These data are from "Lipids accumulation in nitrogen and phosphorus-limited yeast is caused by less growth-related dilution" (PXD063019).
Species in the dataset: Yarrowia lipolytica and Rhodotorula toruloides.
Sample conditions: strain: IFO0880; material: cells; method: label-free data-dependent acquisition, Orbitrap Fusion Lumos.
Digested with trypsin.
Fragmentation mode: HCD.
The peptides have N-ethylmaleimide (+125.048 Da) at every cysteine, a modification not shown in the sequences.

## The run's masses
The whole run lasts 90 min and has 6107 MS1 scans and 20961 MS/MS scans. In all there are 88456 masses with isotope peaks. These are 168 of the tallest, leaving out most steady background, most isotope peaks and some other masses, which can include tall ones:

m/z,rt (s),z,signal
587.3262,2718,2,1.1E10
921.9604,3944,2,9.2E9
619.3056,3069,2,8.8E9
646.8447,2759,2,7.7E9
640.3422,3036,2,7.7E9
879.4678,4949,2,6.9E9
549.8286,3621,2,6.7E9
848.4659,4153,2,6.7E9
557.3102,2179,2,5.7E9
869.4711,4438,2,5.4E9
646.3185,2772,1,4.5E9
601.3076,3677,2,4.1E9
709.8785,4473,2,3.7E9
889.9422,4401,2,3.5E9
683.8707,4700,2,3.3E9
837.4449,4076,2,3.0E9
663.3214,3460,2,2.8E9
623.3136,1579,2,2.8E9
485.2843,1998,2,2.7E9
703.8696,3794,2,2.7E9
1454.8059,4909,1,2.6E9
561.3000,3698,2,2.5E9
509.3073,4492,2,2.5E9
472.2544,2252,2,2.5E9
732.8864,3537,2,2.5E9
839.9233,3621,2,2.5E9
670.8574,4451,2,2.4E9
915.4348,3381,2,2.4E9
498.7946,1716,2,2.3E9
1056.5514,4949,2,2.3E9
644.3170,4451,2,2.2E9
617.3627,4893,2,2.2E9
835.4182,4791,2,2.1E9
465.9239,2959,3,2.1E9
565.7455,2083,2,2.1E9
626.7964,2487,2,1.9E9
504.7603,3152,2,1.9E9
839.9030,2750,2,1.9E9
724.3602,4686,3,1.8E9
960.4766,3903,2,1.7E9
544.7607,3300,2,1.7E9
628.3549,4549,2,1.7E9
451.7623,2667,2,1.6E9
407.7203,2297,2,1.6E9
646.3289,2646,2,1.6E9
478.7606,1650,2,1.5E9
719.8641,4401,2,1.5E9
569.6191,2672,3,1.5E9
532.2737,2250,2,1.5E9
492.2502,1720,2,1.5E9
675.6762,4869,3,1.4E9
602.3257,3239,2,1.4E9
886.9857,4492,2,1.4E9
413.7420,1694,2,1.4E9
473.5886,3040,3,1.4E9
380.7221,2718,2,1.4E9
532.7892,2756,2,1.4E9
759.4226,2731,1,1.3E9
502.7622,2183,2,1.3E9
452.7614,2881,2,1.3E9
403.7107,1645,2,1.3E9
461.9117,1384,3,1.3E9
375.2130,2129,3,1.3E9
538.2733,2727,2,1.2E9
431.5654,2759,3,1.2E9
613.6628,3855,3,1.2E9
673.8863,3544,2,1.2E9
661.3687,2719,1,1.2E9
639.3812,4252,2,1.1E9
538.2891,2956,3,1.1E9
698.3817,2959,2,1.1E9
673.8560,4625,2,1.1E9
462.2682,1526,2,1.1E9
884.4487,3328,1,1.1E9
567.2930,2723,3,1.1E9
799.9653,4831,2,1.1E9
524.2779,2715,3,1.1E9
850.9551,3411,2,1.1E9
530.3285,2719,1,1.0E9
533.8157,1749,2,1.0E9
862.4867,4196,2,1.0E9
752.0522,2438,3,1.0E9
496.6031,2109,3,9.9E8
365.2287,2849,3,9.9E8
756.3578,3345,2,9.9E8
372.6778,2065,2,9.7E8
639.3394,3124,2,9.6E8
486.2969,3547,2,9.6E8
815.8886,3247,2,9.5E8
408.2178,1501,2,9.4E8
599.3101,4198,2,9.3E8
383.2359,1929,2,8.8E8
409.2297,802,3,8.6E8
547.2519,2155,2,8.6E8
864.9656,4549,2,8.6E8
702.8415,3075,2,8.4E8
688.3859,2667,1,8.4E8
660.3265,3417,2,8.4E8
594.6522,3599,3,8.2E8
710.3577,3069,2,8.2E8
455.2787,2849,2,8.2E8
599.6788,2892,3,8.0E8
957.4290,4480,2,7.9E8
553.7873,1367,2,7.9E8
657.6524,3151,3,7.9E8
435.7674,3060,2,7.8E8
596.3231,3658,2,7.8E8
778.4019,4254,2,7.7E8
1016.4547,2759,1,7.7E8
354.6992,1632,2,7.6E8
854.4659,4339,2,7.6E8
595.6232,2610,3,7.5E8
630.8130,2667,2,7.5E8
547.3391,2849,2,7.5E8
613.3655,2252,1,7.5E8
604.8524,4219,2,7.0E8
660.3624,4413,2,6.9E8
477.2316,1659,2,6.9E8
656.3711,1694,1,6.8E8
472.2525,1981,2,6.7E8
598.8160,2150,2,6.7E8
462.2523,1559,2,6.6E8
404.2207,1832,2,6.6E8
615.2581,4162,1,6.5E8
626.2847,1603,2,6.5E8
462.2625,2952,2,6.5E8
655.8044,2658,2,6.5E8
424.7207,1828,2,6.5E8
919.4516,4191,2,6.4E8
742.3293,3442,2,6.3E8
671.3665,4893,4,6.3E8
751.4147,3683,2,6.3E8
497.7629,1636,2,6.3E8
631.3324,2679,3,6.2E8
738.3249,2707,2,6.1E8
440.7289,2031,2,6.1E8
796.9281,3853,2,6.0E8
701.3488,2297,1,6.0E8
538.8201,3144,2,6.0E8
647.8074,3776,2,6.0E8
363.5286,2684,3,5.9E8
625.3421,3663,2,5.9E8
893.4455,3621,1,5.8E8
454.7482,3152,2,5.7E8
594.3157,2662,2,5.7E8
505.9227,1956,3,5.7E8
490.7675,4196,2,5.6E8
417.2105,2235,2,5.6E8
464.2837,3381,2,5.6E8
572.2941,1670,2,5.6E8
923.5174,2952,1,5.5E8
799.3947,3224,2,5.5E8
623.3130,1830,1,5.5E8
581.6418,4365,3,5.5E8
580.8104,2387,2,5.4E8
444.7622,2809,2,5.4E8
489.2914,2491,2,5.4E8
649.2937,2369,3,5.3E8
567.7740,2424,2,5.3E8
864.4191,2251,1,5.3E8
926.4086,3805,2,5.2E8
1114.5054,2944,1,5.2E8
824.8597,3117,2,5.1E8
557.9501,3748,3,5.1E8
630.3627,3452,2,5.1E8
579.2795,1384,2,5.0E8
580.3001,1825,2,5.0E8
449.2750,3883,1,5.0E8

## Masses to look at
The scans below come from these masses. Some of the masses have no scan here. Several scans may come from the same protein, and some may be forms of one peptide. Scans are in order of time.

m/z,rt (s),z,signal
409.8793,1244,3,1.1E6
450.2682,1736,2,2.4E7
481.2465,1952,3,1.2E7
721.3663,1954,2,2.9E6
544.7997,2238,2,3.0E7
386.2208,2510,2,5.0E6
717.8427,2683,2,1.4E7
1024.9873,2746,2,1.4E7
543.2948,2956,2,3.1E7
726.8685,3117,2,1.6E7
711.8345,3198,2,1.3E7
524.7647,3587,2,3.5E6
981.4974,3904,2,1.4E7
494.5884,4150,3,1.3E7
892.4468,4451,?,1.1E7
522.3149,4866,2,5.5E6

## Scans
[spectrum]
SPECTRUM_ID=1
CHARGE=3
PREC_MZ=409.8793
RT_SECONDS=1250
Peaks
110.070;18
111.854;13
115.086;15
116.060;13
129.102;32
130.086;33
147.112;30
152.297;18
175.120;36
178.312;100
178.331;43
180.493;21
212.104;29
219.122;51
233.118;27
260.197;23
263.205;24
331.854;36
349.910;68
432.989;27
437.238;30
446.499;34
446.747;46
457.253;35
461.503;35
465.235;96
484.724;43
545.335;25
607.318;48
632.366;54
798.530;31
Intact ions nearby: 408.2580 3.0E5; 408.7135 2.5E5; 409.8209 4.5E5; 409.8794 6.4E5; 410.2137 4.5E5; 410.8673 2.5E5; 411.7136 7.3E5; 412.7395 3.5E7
Peak labels:
- 147.11: y1 +K
- 260.20: y2 +L
- 545.34: y5 +VGE
- 632.37: y6 +S
- 465.24: b4
- 233.12: b4++
- 484.72: b9++
- 129.10: y1-H2O
- 130.09: y1-NH3
- 437.24: a4
- 110.07: H immonium
Best candidate: GRNHMSVGELK
Reliability: 0.90
From: Proteophosphoglycan 5 (FGENESH: predicted gene_13.129, A0A0K3CN85)

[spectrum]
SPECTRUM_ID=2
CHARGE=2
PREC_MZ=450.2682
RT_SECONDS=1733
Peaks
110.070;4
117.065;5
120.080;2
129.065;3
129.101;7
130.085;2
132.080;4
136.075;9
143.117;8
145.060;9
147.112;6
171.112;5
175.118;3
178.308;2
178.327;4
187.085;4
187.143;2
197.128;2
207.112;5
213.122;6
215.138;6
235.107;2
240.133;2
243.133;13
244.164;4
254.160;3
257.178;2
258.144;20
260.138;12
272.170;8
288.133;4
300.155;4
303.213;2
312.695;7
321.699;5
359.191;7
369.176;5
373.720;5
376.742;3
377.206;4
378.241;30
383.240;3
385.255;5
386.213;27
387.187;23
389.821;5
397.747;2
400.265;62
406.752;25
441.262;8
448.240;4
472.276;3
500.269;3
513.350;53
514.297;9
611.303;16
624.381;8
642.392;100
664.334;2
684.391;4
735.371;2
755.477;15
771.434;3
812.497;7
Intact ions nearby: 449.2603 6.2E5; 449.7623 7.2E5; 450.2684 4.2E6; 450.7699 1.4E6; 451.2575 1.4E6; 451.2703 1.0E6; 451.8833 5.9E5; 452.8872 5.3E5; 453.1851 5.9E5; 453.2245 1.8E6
Peak labels:
- 147.11: y1 +K
- 303.21: y2 +R
- 400.27: y3 +P
- 513.35: y4 +I
- 257.18: y4++
- 642.39: y5 +E
- 321.70: y5++
- 755.48: y6 +L
- 378.24: y6++
- 812.50: y7 +G
- 406.75: y7++
- 145.06: b2 +SG
- 258.14: b3 +L
- 387.19: b4 +E
- 500.27: b5 +I
- 129.10: y1-H2O
- 130.09: y1-NH3
- 383.24: y3-NH3
- 624.38: y5-H2O
- 312.70: y5-H2O++
- 397.75: y7-H2O++
- 240.13: b3-H2O
- 369.18: b4-H2O
- 117.07: a2
- 359.19: a4
- 472.28: a5
- 441.26: parent-H2O++
- 143.12: int. GL-CO
- 171.11: int. GL
- 215.14: int. LE-CO
- 243.13: int. LE
- 254.16: int. PR
- 300.16: int. GLE
Best candidate: SGLEIPRK
Reliability: 0.99
From: Phosphatidate cytidylyltransferase (AAT19DRAFT_10156, A0A2S9ZZV6)

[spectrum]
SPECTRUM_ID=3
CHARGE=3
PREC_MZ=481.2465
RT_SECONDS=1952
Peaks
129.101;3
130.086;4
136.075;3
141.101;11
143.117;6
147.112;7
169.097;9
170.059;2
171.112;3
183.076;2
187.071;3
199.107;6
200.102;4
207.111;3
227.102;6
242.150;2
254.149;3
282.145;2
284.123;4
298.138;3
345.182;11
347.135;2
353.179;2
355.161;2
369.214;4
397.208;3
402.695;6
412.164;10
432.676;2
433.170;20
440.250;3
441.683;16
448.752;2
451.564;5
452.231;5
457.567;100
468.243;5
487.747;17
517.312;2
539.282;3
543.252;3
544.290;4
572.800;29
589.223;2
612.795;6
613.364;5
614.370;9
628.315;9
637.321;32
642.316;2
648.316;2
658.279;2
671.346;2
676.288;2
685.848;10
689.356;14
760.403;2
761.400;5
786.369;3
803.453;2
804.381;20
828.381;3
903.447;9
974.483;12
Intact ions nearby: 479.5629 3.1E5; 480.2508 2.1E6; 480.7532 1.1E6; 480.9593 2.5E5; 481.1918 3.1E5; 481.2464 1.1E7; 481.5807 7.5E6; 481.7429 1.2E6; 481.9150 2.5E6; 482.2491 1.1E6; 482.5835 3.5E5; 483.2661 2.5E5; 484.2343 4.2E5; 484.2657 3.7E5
Peak labels:
- 147.11: y1 +K
- 517.31: y4 +RVD
- 689.36: y6 +GD
- 345.18: y6++
- 804.38: y7 +D
- 402.70: y7++
- 903.45: y8 +V
- 452.23: y8++
- 974.48: y9 +A
- 487.75: y9++
- 544.29: y10++ +I
- 572.80: y11++ +G
- 637.32: y12++ +E
- 685.85: y13++ +P
- 457.57: y13+++
- 169.10: b2 +AP
- 298.14: b3 +E
- 355.16: b4 +G
- 468.24: b5 +I
- 539.28: b6 +A
- 648.32: b13++
- 129.10: y1-H2O
- 130.09: y1-NH3
- 671.35: y6-H2O
- 786.37: y7-H2O
- 628.32: y12-H2O++
- 141.10: a2
- 440.25: a5
- 143.12: int. GI-CO
- 171.11: int. GI
- 187.07: int. EG
- 199.11: int. PE-CO
- 227.10: int. PE
- 242.15: int. GIA
- 284.12: int. PEG
- 397.21: int. PEGI
Best candidate: APEGIAVDGDRVDK
Reliability: 0.99
From: Phosphatidate cytidylyltransferase (AAT19DRAFT_10156, A0A2S9ZZV6)

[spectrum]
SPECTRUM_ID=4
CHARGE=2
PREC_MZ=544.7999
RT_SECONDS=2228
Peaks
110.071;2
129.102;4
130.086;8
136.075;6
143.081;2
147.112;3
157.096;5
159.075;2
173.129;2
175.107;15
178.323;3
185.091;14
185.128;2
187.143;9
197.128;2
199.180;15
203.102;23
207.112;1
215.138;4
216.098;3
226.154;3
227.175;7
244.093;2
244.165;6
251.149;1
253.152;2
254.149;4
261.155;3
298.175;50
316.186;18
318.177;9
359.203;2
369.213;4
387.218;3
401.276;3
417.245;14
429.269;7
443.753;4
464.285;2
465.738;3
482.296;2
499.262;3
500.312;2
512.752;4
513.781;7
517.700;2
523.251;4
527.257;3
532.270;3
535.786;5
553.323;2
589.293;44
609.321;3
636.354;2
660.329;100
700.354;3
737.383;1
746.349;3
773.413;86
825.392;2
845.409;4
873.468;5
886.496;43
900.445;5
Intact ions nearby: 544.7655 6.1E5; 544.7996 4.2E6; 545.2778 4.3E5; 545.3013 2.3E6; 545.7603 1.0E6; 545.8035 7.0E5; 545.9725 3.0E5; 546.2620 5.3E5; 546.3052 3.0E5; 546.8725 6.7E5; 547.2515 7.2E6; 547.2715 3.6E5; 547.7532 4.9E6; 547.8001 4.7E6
Peak labels:
- 147.11: y1 +K
- 261.16: y3 +GG
- 318.18: y4 +G
- 417.25: y5 +V
- 532.27: y6 +D
- 589.29: y7 +G
- 660.33: y8 +A
- 773.41: y9 +I
- 886.50: y10 +I
- 443.75: y10++
- 203.10: b2 +TT
- 316.19: b3 +I
- 429.27: b4 +I
- 129.10: y1-H2O
- 130.09: y1-NH3
- 185.09: b2-H2O
- 298.18: b3-H2O
- 482.30: b5-H2O
- 175.11: a2
- 401.28: a4
- 157.10: int. VG
- 185.13: int. IA
- 187.14: int. TI-CO
- 197.13: int. TI-H2O
- 199.18: int. II-CO
- 215.14: int. TI
- 227.18: int. II
- 244.09: int. AGD
Best candidate: TTIIAGDVGGGK
Reliability: 0.99
From: ABC transporter (AAT19DRAFT_11266, A0A2S9ZXQ0)

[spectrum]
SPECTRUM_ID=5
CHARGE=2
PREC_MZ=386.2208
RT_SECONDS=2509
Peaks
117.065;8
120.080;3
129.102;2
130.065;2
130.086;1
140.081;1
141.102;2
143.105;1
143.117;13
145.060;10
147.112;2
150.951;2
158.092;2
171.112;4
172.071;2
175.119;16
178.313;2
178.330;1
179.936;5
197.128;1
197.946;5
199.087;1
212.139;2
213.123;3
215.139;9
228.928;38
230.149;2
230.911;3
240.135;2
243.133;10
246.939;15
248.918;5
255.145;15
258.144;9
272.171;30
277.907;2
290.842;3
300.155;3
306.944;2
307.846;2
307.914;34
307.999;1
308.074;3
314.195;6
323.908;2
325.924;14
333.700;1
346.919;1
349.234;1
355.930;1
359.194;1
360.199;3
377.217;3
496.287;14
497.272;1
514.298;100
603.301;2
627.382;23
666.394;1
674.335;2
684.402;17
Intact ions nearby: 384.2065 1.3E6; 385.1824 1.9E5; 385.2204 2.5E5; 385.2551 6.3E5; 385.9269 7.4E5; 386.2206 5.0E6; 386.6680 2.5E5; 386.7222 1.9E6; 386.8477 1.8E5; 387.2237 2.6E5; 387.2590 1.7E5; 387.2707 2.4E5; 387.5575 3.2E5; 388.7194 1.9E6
Compared with scan 2, the neutral mass is about 128.09 Da lighter. The peaks in common include scan 2's b2 and b3. Moved by the same mass, divided by the ion's charge: scan 2's y2 to 175.12 (y1 here), y3 to 272.17 (y2 here), y5 to 514.30 (y4 here), y6 to 627.38 (y5 here), y6++ to 314.20 (y5++ here).
Peak labels:
- 175.12: y1 +R
- 272.17: y2 +P
- 514.30: y4 +EI
- 627.38: y5 +L
- 314.20: y5++
- 684.40: y6 +G
- 145.06: b2 +SG
- 258.14: b3 +L
- 158.09: y1-NH3
- 255.15: y2-NH3
- 496.29: y4-H2O
- 497.27: y4-NH3
- 666.39: y6-H2O
- 333.70: y6-H2O++
- 240.14: b3-H2O
- 117.07: a2
- 230.15: a3
- 377.22: parent-H2O++
- 143.12: int. GL-CO
- 171.11: int. GL
- 215.14: int. LE-CO
- 243.13: int. LE
- 300.16: int. GLE
Best candidate: SGLEIPR
Reliability: 0.70
Competing matches: another sequence or form, 0.30
From: Phosphatidate cytidylyltransferase (AAT19DRAFT_10156, A0A2S9ZZV6), if the peptide is right

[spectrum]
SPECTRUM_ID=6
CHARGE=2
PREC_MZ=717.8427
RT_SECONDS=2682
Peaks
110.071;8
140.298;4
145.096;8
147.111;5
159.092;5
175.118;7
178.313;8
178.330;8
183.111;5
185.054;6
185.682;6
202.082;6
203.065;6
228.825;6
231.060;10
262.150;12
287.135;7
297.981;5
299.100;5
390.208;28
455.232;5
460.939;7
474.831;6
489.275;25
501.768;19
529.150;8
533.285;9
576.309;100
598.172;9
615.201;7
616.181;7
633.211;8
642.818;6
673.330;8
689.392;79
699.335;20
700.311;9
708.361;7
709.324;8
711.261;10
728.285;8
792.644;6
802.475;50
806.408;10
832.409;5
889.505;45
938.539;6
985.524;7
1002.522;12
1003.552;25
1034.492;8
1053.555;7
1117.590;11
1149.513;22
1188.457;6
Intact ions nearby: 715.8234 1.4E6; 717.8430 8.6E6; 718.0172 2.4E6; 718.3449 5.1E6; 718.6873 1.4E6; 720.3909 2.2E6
Peak labels:
- 175.12: y1 +R
- 262.15: y2 +S
- 390.21: y3 +Q
- 489.28: y4 +V
- 576.31: y5 +S
- 689.39: y6 +L
- 802.48: y7 +L
- 889.51: y8 +S
- 1003.55: y9 +N
- 1117.59: y10 +N
- 231.06: b2 +DD
- 633.21: b6
- 529.15: b5-NH3
- 615.20: b6-H2O
- 616.18: b6-NH3
- 728.29: b7-H2O
- 203.07: a2
- 709.32: parent-NH3++
- 202.08: int. SN
Best candidate: DDSNNSLLSVQSR
Reliability: 0.99
From: FGENESH: predicted gene_6.347 protein (FGENESH: predicted gene_6.347, A0A0K3CCT2)
Further peaks fit a co-eluting peptide: VRYNPTTSDDPVM(+15.99)QELAAK/3 at m/z 717.68, with y1 147.11, b4 533.29, y7 806.41, y9 1002.52, b9 1034.49, b10 1149.51

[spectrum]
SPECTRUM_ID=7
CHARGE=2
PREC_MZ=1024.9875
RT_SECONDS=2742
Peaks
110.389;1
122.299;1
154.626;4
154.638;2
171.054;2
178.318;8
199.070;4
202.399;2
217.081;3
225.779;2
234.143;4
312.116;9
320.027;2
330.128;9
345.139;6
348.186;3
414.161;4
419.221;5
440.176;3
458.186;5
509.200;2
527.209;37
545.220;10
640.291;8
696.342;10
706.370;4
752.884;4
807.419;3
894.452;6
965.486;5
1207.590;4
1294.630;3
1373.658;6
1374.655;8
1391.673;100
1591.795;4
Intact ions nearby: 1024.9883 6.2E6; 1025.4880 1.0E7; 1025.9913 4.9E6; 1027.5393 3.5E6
Peak labels:
- 234.14: y2 +SK
- 348.19: y3 +N
- 419.22: y4 +A
- 706.37: y7 +SSL
- 807.42: y8 +T
- 894.45: y9 +S
- 965.49: y10 +A
- 1207.59: y13 +GNA
- 1294.63: y14 +S
- 1391.67: y15 +P
- 696.34: y15++
- 752.88: y16++ +L
- 1591.80: y17 +S
- 330.13: b3 +(+42.01)-ASE
- 458.19: b4 +Q
- 545.22: b5 +S
- 1373.66: y15-H2O
- 1374.66: y15-NH3
- 312.12: b3-H2O
- 440.18: b4-H2O
- 527.21: b5-H2O
- 640.29: b6-H2O
- 199.07: int. SE-H2O
- 217.08: int. SE
- 345.14: int. SEQ
Best candidate: (+42.01)-ASEQSLPSGNAASTSSLANSK
Reliability: 0.99
From: polynucleotide adenylyltransferase (AAT19DRAFT_14679, A0A2T0A8T4)

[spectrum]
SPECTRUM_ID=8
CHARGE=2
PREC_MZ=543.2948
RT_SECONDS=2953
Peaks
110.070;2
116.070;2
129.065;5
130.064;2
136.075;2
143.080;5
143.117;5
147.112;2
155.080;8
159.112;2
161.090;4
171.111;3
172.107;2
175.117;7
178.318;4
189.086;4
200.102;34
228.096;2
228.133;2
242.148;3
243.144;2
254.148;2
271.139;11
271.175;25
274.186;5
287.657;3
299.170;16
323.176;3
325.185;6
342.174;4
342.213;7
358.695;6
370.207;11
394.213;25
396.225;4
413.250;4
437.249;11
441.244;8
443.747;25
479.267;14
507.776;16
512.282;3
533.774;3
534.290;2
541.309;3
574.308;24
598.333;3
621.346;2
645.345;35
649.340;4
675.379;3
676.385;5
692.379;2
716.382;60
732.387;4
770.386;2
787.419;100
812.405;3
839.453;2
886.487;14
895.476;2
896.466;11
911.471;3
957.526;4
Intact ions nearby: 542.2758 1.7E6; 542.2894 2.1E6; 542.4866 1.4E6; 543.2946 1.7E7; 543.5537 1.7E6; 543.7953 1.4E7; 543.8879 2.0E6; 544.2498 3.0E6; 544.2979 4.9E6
Peak labels:
- 175.12: y1 +R
- 574.31: y4 +VHY
- 287.66: y4++
- 787.42: y6 +VN
- 394.21: y6++
- 957.53: y8 +LG
- 479.27: y8++
- 242.15: b2 +QL
- 299.17: b3 +G
- 512.28: b5 +VN
- 911.47: b8 +VHY
- 770.39: y6-NH3
- 271.18: a3
- 534.29: parent-H2O++
- 271.14: int. GVN
- 370.21: int. GVNV
- 110.07: H immonium
- 136.08: Y immonium
Best candidate: QLGVNVHYR
Reliability: 0.65
Competing matches: QLGVNHVYR, 0.10; another sequence or form, 0.25
From: Uncharacterized protein (B0I71DRAFT_155875, A0A371BXI0, Yarrowia lipolytica), if the peptide is right

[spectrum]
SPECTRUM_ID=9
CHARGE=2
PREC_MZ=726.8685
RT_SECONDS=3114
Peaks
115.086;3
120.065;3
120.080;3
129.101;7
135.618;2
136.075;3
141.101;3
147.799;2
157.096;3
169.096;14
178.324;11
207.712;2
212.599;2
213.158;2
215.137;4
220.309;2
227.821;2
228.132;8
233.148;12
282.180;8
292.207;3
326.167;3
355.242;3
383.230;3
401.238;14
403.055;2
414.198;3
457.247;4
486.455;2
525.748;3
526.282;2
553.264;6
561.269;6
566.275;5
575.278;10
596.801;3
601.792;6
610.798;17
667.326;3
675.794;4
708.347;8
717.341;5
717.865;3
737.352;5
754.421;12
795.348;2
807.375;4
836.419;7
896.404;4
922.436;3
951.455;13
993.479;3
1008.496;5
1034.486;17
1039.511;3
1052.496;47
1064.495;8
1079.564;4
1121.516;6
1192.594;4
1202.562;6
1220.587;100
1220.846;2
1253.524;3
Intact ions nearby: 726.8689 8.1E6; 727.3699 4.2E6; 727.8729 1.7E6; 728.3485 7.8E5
Peak labels:
- 120.07: y1 +T
- 233.15: y2 +I
- 401.24: y4 +PA
- 157.10: b2 +GV
- 228.13: b3 +A
- 414.20: b5 +AD
- 737.35: b8 +VSH
- 836.42: b9 +V
- 951.46: b10 +D
- 1052.50: b11 +T
- 575.28: b12++ +P
- 1220.59: b13 +A
- 610.80: b13++
- 215.14: y2-H2O
- 383.23: y4-H2O
- 1034.49: b11-H2O
- 566.28: b12-H2O++
- 1202.56: b13-H2O
- 601.79: b13-H2O++
- 129.10: a2
- 1192.59: a13
- 717.87: parent-H2O++
- 141.10: int. PA-CO
- 169.10: int. PA
- 282.18: int. PAI
Best candidate: GVAADVSHVDTPAIT
Reliability: 0.99
From: malate dehydrogenase (AAT19DRAFT_10614, A0A2S9ZZA5)

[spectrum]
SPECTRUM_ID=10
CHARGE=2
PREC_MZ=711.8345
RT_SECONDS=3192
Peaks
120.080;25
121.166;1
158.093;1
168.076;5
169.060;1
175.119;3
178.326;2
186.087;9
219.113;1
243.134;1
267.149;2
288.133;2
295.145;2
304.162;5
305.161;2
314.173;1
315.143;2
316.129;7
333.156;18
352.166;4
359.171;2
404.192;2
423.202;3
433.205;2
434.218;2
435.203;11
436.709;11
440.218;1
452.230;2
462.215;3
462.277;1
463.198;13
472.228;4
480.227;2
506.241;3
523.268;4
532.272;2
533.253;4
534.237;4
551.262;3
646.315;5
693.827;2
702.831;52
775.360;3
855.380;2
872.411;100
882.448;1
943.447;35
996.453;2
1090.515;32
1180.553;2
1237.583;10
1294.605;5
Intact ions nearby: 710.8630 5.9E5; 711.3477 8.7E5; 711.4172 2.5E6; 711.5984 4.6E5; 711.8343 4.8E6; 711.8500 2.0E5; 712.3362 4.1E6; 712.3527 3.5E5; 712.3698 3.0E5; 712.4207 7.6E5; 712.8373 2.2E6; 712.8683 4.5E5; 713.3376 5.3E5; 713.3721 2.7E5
Peak labels:
- 175.12: y1 +R
- 304.16: y2 +E
- 433.21: y3 +E
- 532.27: y4 +V
- 646.32: y5 +N
- 775.36: y6 +E
- 872.41: y7 +P
- 436.71: y7++
- 943.45: y8 +A
- 472.23: y8++
- 1090.52: y9 +F
- 1237.58: y10 +F
- 1294.61: y11 +G
- 186.09: b2 +QG
- 333.16: b3 +F
- 480.23: b4 +F
- 551.26: b5 +A
- 855.38: y7-NH3
- 168.08: b2-H2O
- 169.06: b2-NH3
- 315.14: b3-H2O
- 316.13: b3-NH3
- 462.22: b4-H2O
- 463.20: b4-NH3
- 533.25: b5-H2O
- 534.24: b5-NH3
- 158.09: a2
- 305.16: a3
- 452.23: a4
- 523.27: a5
- 702.83: parent-H2O++
- 219.11: int. FA
- 267.15: int. FF-CO
- 295.15: int. FF
- 352.17: int. GFF
- 423.20: int. GFFA
- 120.08: F immonium
Best candidate: QGFFAPENVEER
Reliability: 0.99
From: RHTO0S22e01486g1_1 (RHTO0S_22e01486g, A0A061BM28)

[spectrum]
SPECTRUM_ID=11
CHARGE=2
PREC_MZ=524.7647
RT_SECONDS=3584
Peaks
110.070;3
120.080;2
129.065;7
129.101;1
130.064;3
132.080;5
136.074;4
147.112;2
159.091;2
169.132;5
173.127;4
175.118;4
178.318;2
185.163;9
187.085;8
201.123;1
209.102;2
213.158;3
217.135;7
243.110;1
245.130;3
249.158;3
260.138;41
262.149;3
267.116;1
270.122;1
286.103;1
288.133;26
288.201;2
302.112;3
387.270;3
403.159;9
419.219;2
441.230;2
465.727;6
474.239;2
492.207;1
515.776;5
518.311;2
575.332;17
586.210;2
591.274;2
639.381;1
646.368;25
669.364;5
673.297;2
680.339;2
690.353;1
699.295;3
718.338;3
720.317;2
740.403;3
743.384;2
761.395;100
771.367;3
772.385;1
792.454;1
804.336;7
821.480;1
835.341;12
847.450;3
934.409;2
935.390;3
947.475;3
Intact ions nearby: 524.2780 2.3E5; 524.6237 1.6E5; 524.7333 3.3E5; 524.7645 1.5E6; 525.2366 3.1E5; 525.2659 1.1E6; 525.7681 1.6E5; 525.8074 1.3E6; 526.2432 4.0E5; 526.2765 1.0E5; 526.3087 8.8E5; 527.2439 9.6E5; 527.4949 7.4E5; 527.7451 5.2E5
Peak labels:
- 175.12: y1 +R
- 288.20: y2 +L
- 387.27: y3 +V
- 518.31: y4 +M
- 575.33: y5 +G
- 646.37: y6 +A
- 761.40: y7 +D
- 947.48: y8 +W
- 474.24: y8++
- 288.13: b2 +TW
- 403.16: b3 +D
- 743.38: y7-H2O
- 465.73: y8-NH3++
- 270.12: b2-H2O
- 260.14: a2
- 129.07: int. AG
- 185.16: int. VL-CO
- 213.16: int. VL
- 302.11: int. WD
- 159.09: W immonium
Best candidate: TWDAGMVLR
Reliability: 0.99
From: Proteophosphoglycan 5 (FGENESH: predicted gene_13.129, A0A0K3CN85)

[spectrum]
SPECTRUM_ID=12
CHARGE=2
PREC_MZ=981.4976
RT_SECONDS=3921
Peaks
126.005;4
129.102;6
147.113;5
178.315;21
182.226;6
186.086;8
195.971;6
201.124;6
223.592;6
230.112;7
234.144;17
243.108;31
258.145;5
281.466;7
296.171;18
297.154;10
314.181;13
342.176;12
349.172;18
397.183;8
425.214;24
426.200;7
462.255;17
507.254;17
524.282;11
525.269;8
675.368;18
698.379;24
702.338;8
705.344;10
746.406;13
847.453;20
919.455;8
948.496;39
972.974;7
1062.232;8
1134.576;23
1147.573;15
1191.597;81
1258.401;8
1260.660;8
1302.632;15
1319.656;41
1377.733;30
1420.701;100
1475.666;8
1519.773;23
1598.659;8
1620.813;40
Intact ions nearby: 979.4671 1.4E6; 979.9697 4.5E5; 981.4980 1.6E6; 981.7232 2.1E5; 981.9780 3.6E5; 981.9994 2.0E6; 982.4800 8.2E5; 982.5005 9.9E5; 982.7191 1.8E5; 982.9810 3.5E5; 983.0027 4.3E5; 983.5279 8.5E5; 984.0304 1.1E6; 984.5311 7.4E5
Peak labels:
- 147.11: y1 +K
- 234.14: y2 +S
- 349.17: y3 +D
- 462.26: y4 +L
- 675.37: y6 +NV
- 746.41: y7 +A
- 847.45: y8 +T
- 948.50: y9 +T
- 1134.58: y10 +W
- 1191.60: y11 +G
- 1319.66: y12 +Q
- 1420.70: y13 +T
- 1519.77: y14 +V
- 1620.81: y15 +T
- 186.09: b2 +AN
- 243.11: b3 +G
- 342.18: b4 +V
- 129.10: y1-H2O
- 1302.63: y12-NH3
- 702.34: y13-NH3++
- 425.21: b5-H2O
- 426.20: b5-NH3
- 524.28: b6-H2O
- 525.27: b6-NH3
- 314.18: a4
- 972.97: parent-NH3++
- 201.12: int. VT
- 230.11: int. TQ
- 258.15: int. GVT
Best candidate: ANGVTVTQGWTTANVLDSK
Reliability: 0.99
From: Mitochondrial outer membrane protein porin (B0I71DRAFT_131650, A0A371C6S7, Yarrowia lipolytica)

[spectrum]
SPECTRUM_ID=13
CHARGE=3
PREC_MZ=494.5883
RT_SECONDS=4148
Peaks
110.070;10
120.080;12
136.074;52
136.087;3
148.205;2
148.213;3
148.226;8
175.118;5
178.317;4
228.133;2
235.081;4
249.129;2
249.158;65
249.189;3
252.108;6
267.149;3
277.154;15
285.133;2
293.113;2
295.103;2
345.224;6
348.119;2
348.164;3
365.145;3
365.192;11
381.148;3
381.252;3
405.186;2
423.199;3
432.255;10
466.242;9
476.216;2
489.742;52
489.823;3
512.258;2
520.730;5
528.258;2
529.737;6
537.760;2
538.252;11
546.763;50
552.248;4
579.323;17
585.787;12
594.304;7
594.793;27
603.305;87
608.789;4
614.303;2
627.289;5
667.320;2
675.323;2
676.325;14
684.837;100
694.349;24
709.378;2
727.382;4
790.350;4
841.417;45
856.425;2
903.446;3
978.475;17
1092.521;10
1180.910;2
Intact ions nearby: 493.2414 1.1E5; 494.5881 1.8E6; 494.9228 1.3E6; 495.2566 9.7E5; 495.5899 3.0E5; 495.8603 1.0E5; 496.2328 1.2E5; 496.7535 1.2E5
Peak labels:
- 175.12: y1 +R
- 345.22: y3 +GL
- 432.26: y4 +S
- 579.32: y5 +F
- 694.35: y6 +D
- 841.42: y7 +F
- 978.48: y8 +H
- 489.74: y8++
- 1092.52: y9 +N
- 546.76: y9++
- 603.31: y10++ +I
- 684.84: y11++ +Y
- 277.15: b2 +LY
- 537.76: y9-H2O++
- 538.25: y9-NH3++
- 594.30: y10-H2O++
- 594.79: y10-NH3++
- 676.33: y11-NH3++
- 249.16: a2
- 228.13: int. IN
- 252.11: int. NH
- 285.13: int. HF
- 365.19: int. INH
- 512.26: int. INHF
- 528.26: int. YINH
- 110.07: H immonium
- 120.08: F immonium
- 136.07: Y immonium
Best candidate: LYINHFDFSGLR
Reliability: 0.99
From: FGENESH: predicted gene_6.347 protein (FGENESH: predicted gene_6.347, A0A0K3CCT2)

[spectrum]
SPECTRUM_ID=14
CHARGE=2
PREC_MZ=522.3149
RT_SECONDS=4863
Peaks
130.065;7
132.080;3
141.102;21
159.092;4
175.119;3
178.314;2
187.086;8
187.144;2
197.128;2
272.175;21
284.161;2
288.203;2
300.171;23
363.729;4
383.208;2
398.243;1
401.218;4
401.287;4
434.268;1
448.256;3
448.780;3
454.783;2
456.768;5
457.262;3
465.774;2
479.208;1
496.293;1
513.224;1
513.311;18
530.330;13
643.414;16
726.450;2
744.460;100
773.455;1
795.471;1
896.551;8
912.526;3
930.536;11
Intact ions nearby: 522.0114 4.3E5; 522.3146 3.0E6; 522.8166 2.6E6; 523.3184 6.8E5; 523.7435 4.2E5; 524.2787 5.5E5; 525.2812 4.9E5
Peak labels:
- 175.12: y1 +R
- 288.20: y2 +I
- 401.29: y3 +L
- 530.33: y4 +E
- 643.41: y5 +I
- 744.46: y6 +T
- 930.54: y7 +W
- 465.77: y7++
- 300.17: b2 +LW
- 401.22: b3 +T
- 726.45: y6-H2O
- 363.73: y6-H2O++
- 912.53: y7-H2O
- 456.77: y7-H2O++
- 457.26: y7-NH3++
- 383.21: b3-H2O
- 496.29: b4-H2O
- 272.18: a2
- 513.31: parent-H2O++
- 159.09: W immonium
Best candidate: LWTIELIR
Reliability: 0.99
From: polynucleotide adenylyltransferase (AAT19DRAFT_14679, A0A2T0A8T4)

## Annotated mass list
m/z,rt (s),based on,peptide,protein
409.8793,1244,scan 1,GRNHMSVGELK,Proteophosphoglycan 5 (A0A0K3CN85)
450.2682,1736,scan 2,SGLEIPRK,Phosphatidate cytidylyltransferase (A0A2S9ZZV6)
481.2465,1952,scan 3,APEGIAVDGDRVDK,Phosphatidate cytidylyltransferase (A0A2S9ZZV6)
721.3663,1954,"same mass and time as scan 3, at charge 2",APEGIAVDGDRVDK,Phosphatidate cytidylyltransferase (A0A2S9ZZV6)
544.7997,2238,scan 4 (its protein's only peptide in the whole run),TTIIAGDVGGGK,ABC transporter (A0A2S9ZXQ0) (rests on one peptide)
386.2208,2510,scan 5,SGLEIPR (uncertain),"Phosphatidate cytidylyltransferase (A0A2S9ZZV6), if the peptide is right"
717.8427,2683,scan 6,DDSNNSLLSVQSR,FGENESH: predicted gene_6.347 protein (A0A0K3CCT2)
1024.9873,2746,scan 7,(+42.01)-ASEQSLPSGNAASTSSLANSK,polynucleotide adenylyltransferase (A0A2T0A8T4)
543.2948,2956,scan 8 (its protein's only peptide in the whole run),QLGVNVHYR (uncertain),"Uncharacterized protein (A0A371BXI0), if the peptide is right (rests on one peptide)"
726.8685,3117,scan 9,GVAADVSHVDTPAIT,malate dehydrogenase (A0A2S9ZZA5)
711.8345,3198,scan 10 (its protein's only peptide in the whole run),QGFFAPENVEER,RHTO0S22e01486g1_1 (A0A061BM28) (rests on one peptide)
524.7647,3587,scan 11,TWDAGMVLR,Proteophosphoglycan 5 (A0A0K3CN85)
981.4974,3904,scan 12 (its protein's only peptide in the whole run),ANGVTVTQGWTTANVLDSK,Mitochondrial outer membrane protein porin (A0A371C6S7) (rests on one peptide)
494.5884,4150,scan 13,LYINHFDFSGLR,FGENESH: predicted gene_6.347 protein (A0A0K3CCT2)
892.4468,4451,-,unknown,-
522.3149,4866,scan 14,LWTIELIR,polynucleotide adenylyltransferase (A0A2T0A8T4)

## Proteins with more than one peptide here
- Scans 1 and 11: 2 peptides of Proteophosphoglycan 5 (FGENESH: predicted gene_13.129, A0A0K3CN85). These scans cover residues 196-204 and 363-373 of its 550 residues.
- Scans 2 and 3: 2 peptides of Phosphatidate cytidylyltransferase (AAT19DRAFT_10156, A0A2S9ZZV6). These scans cover residues 26-39 and 44-51 of its 292 residues. Scan 5 may belong here too.
- Scans 6 and 13: 2 peptides of FGENESH: predicted gene_6.347 protein (FGENESH: predicted gene_6.347, A0A0K3CCT2). These scans cover residues 345-357 and 724-735 of its 1510 residues.
- Scans 7 and 14: 2 peptides of polynucleotide adenylyltransferase (AAT19DRAFT_14679, A0A2T0A8T4). These scans cover residues 2-22 and 191-198 of its 846 residues.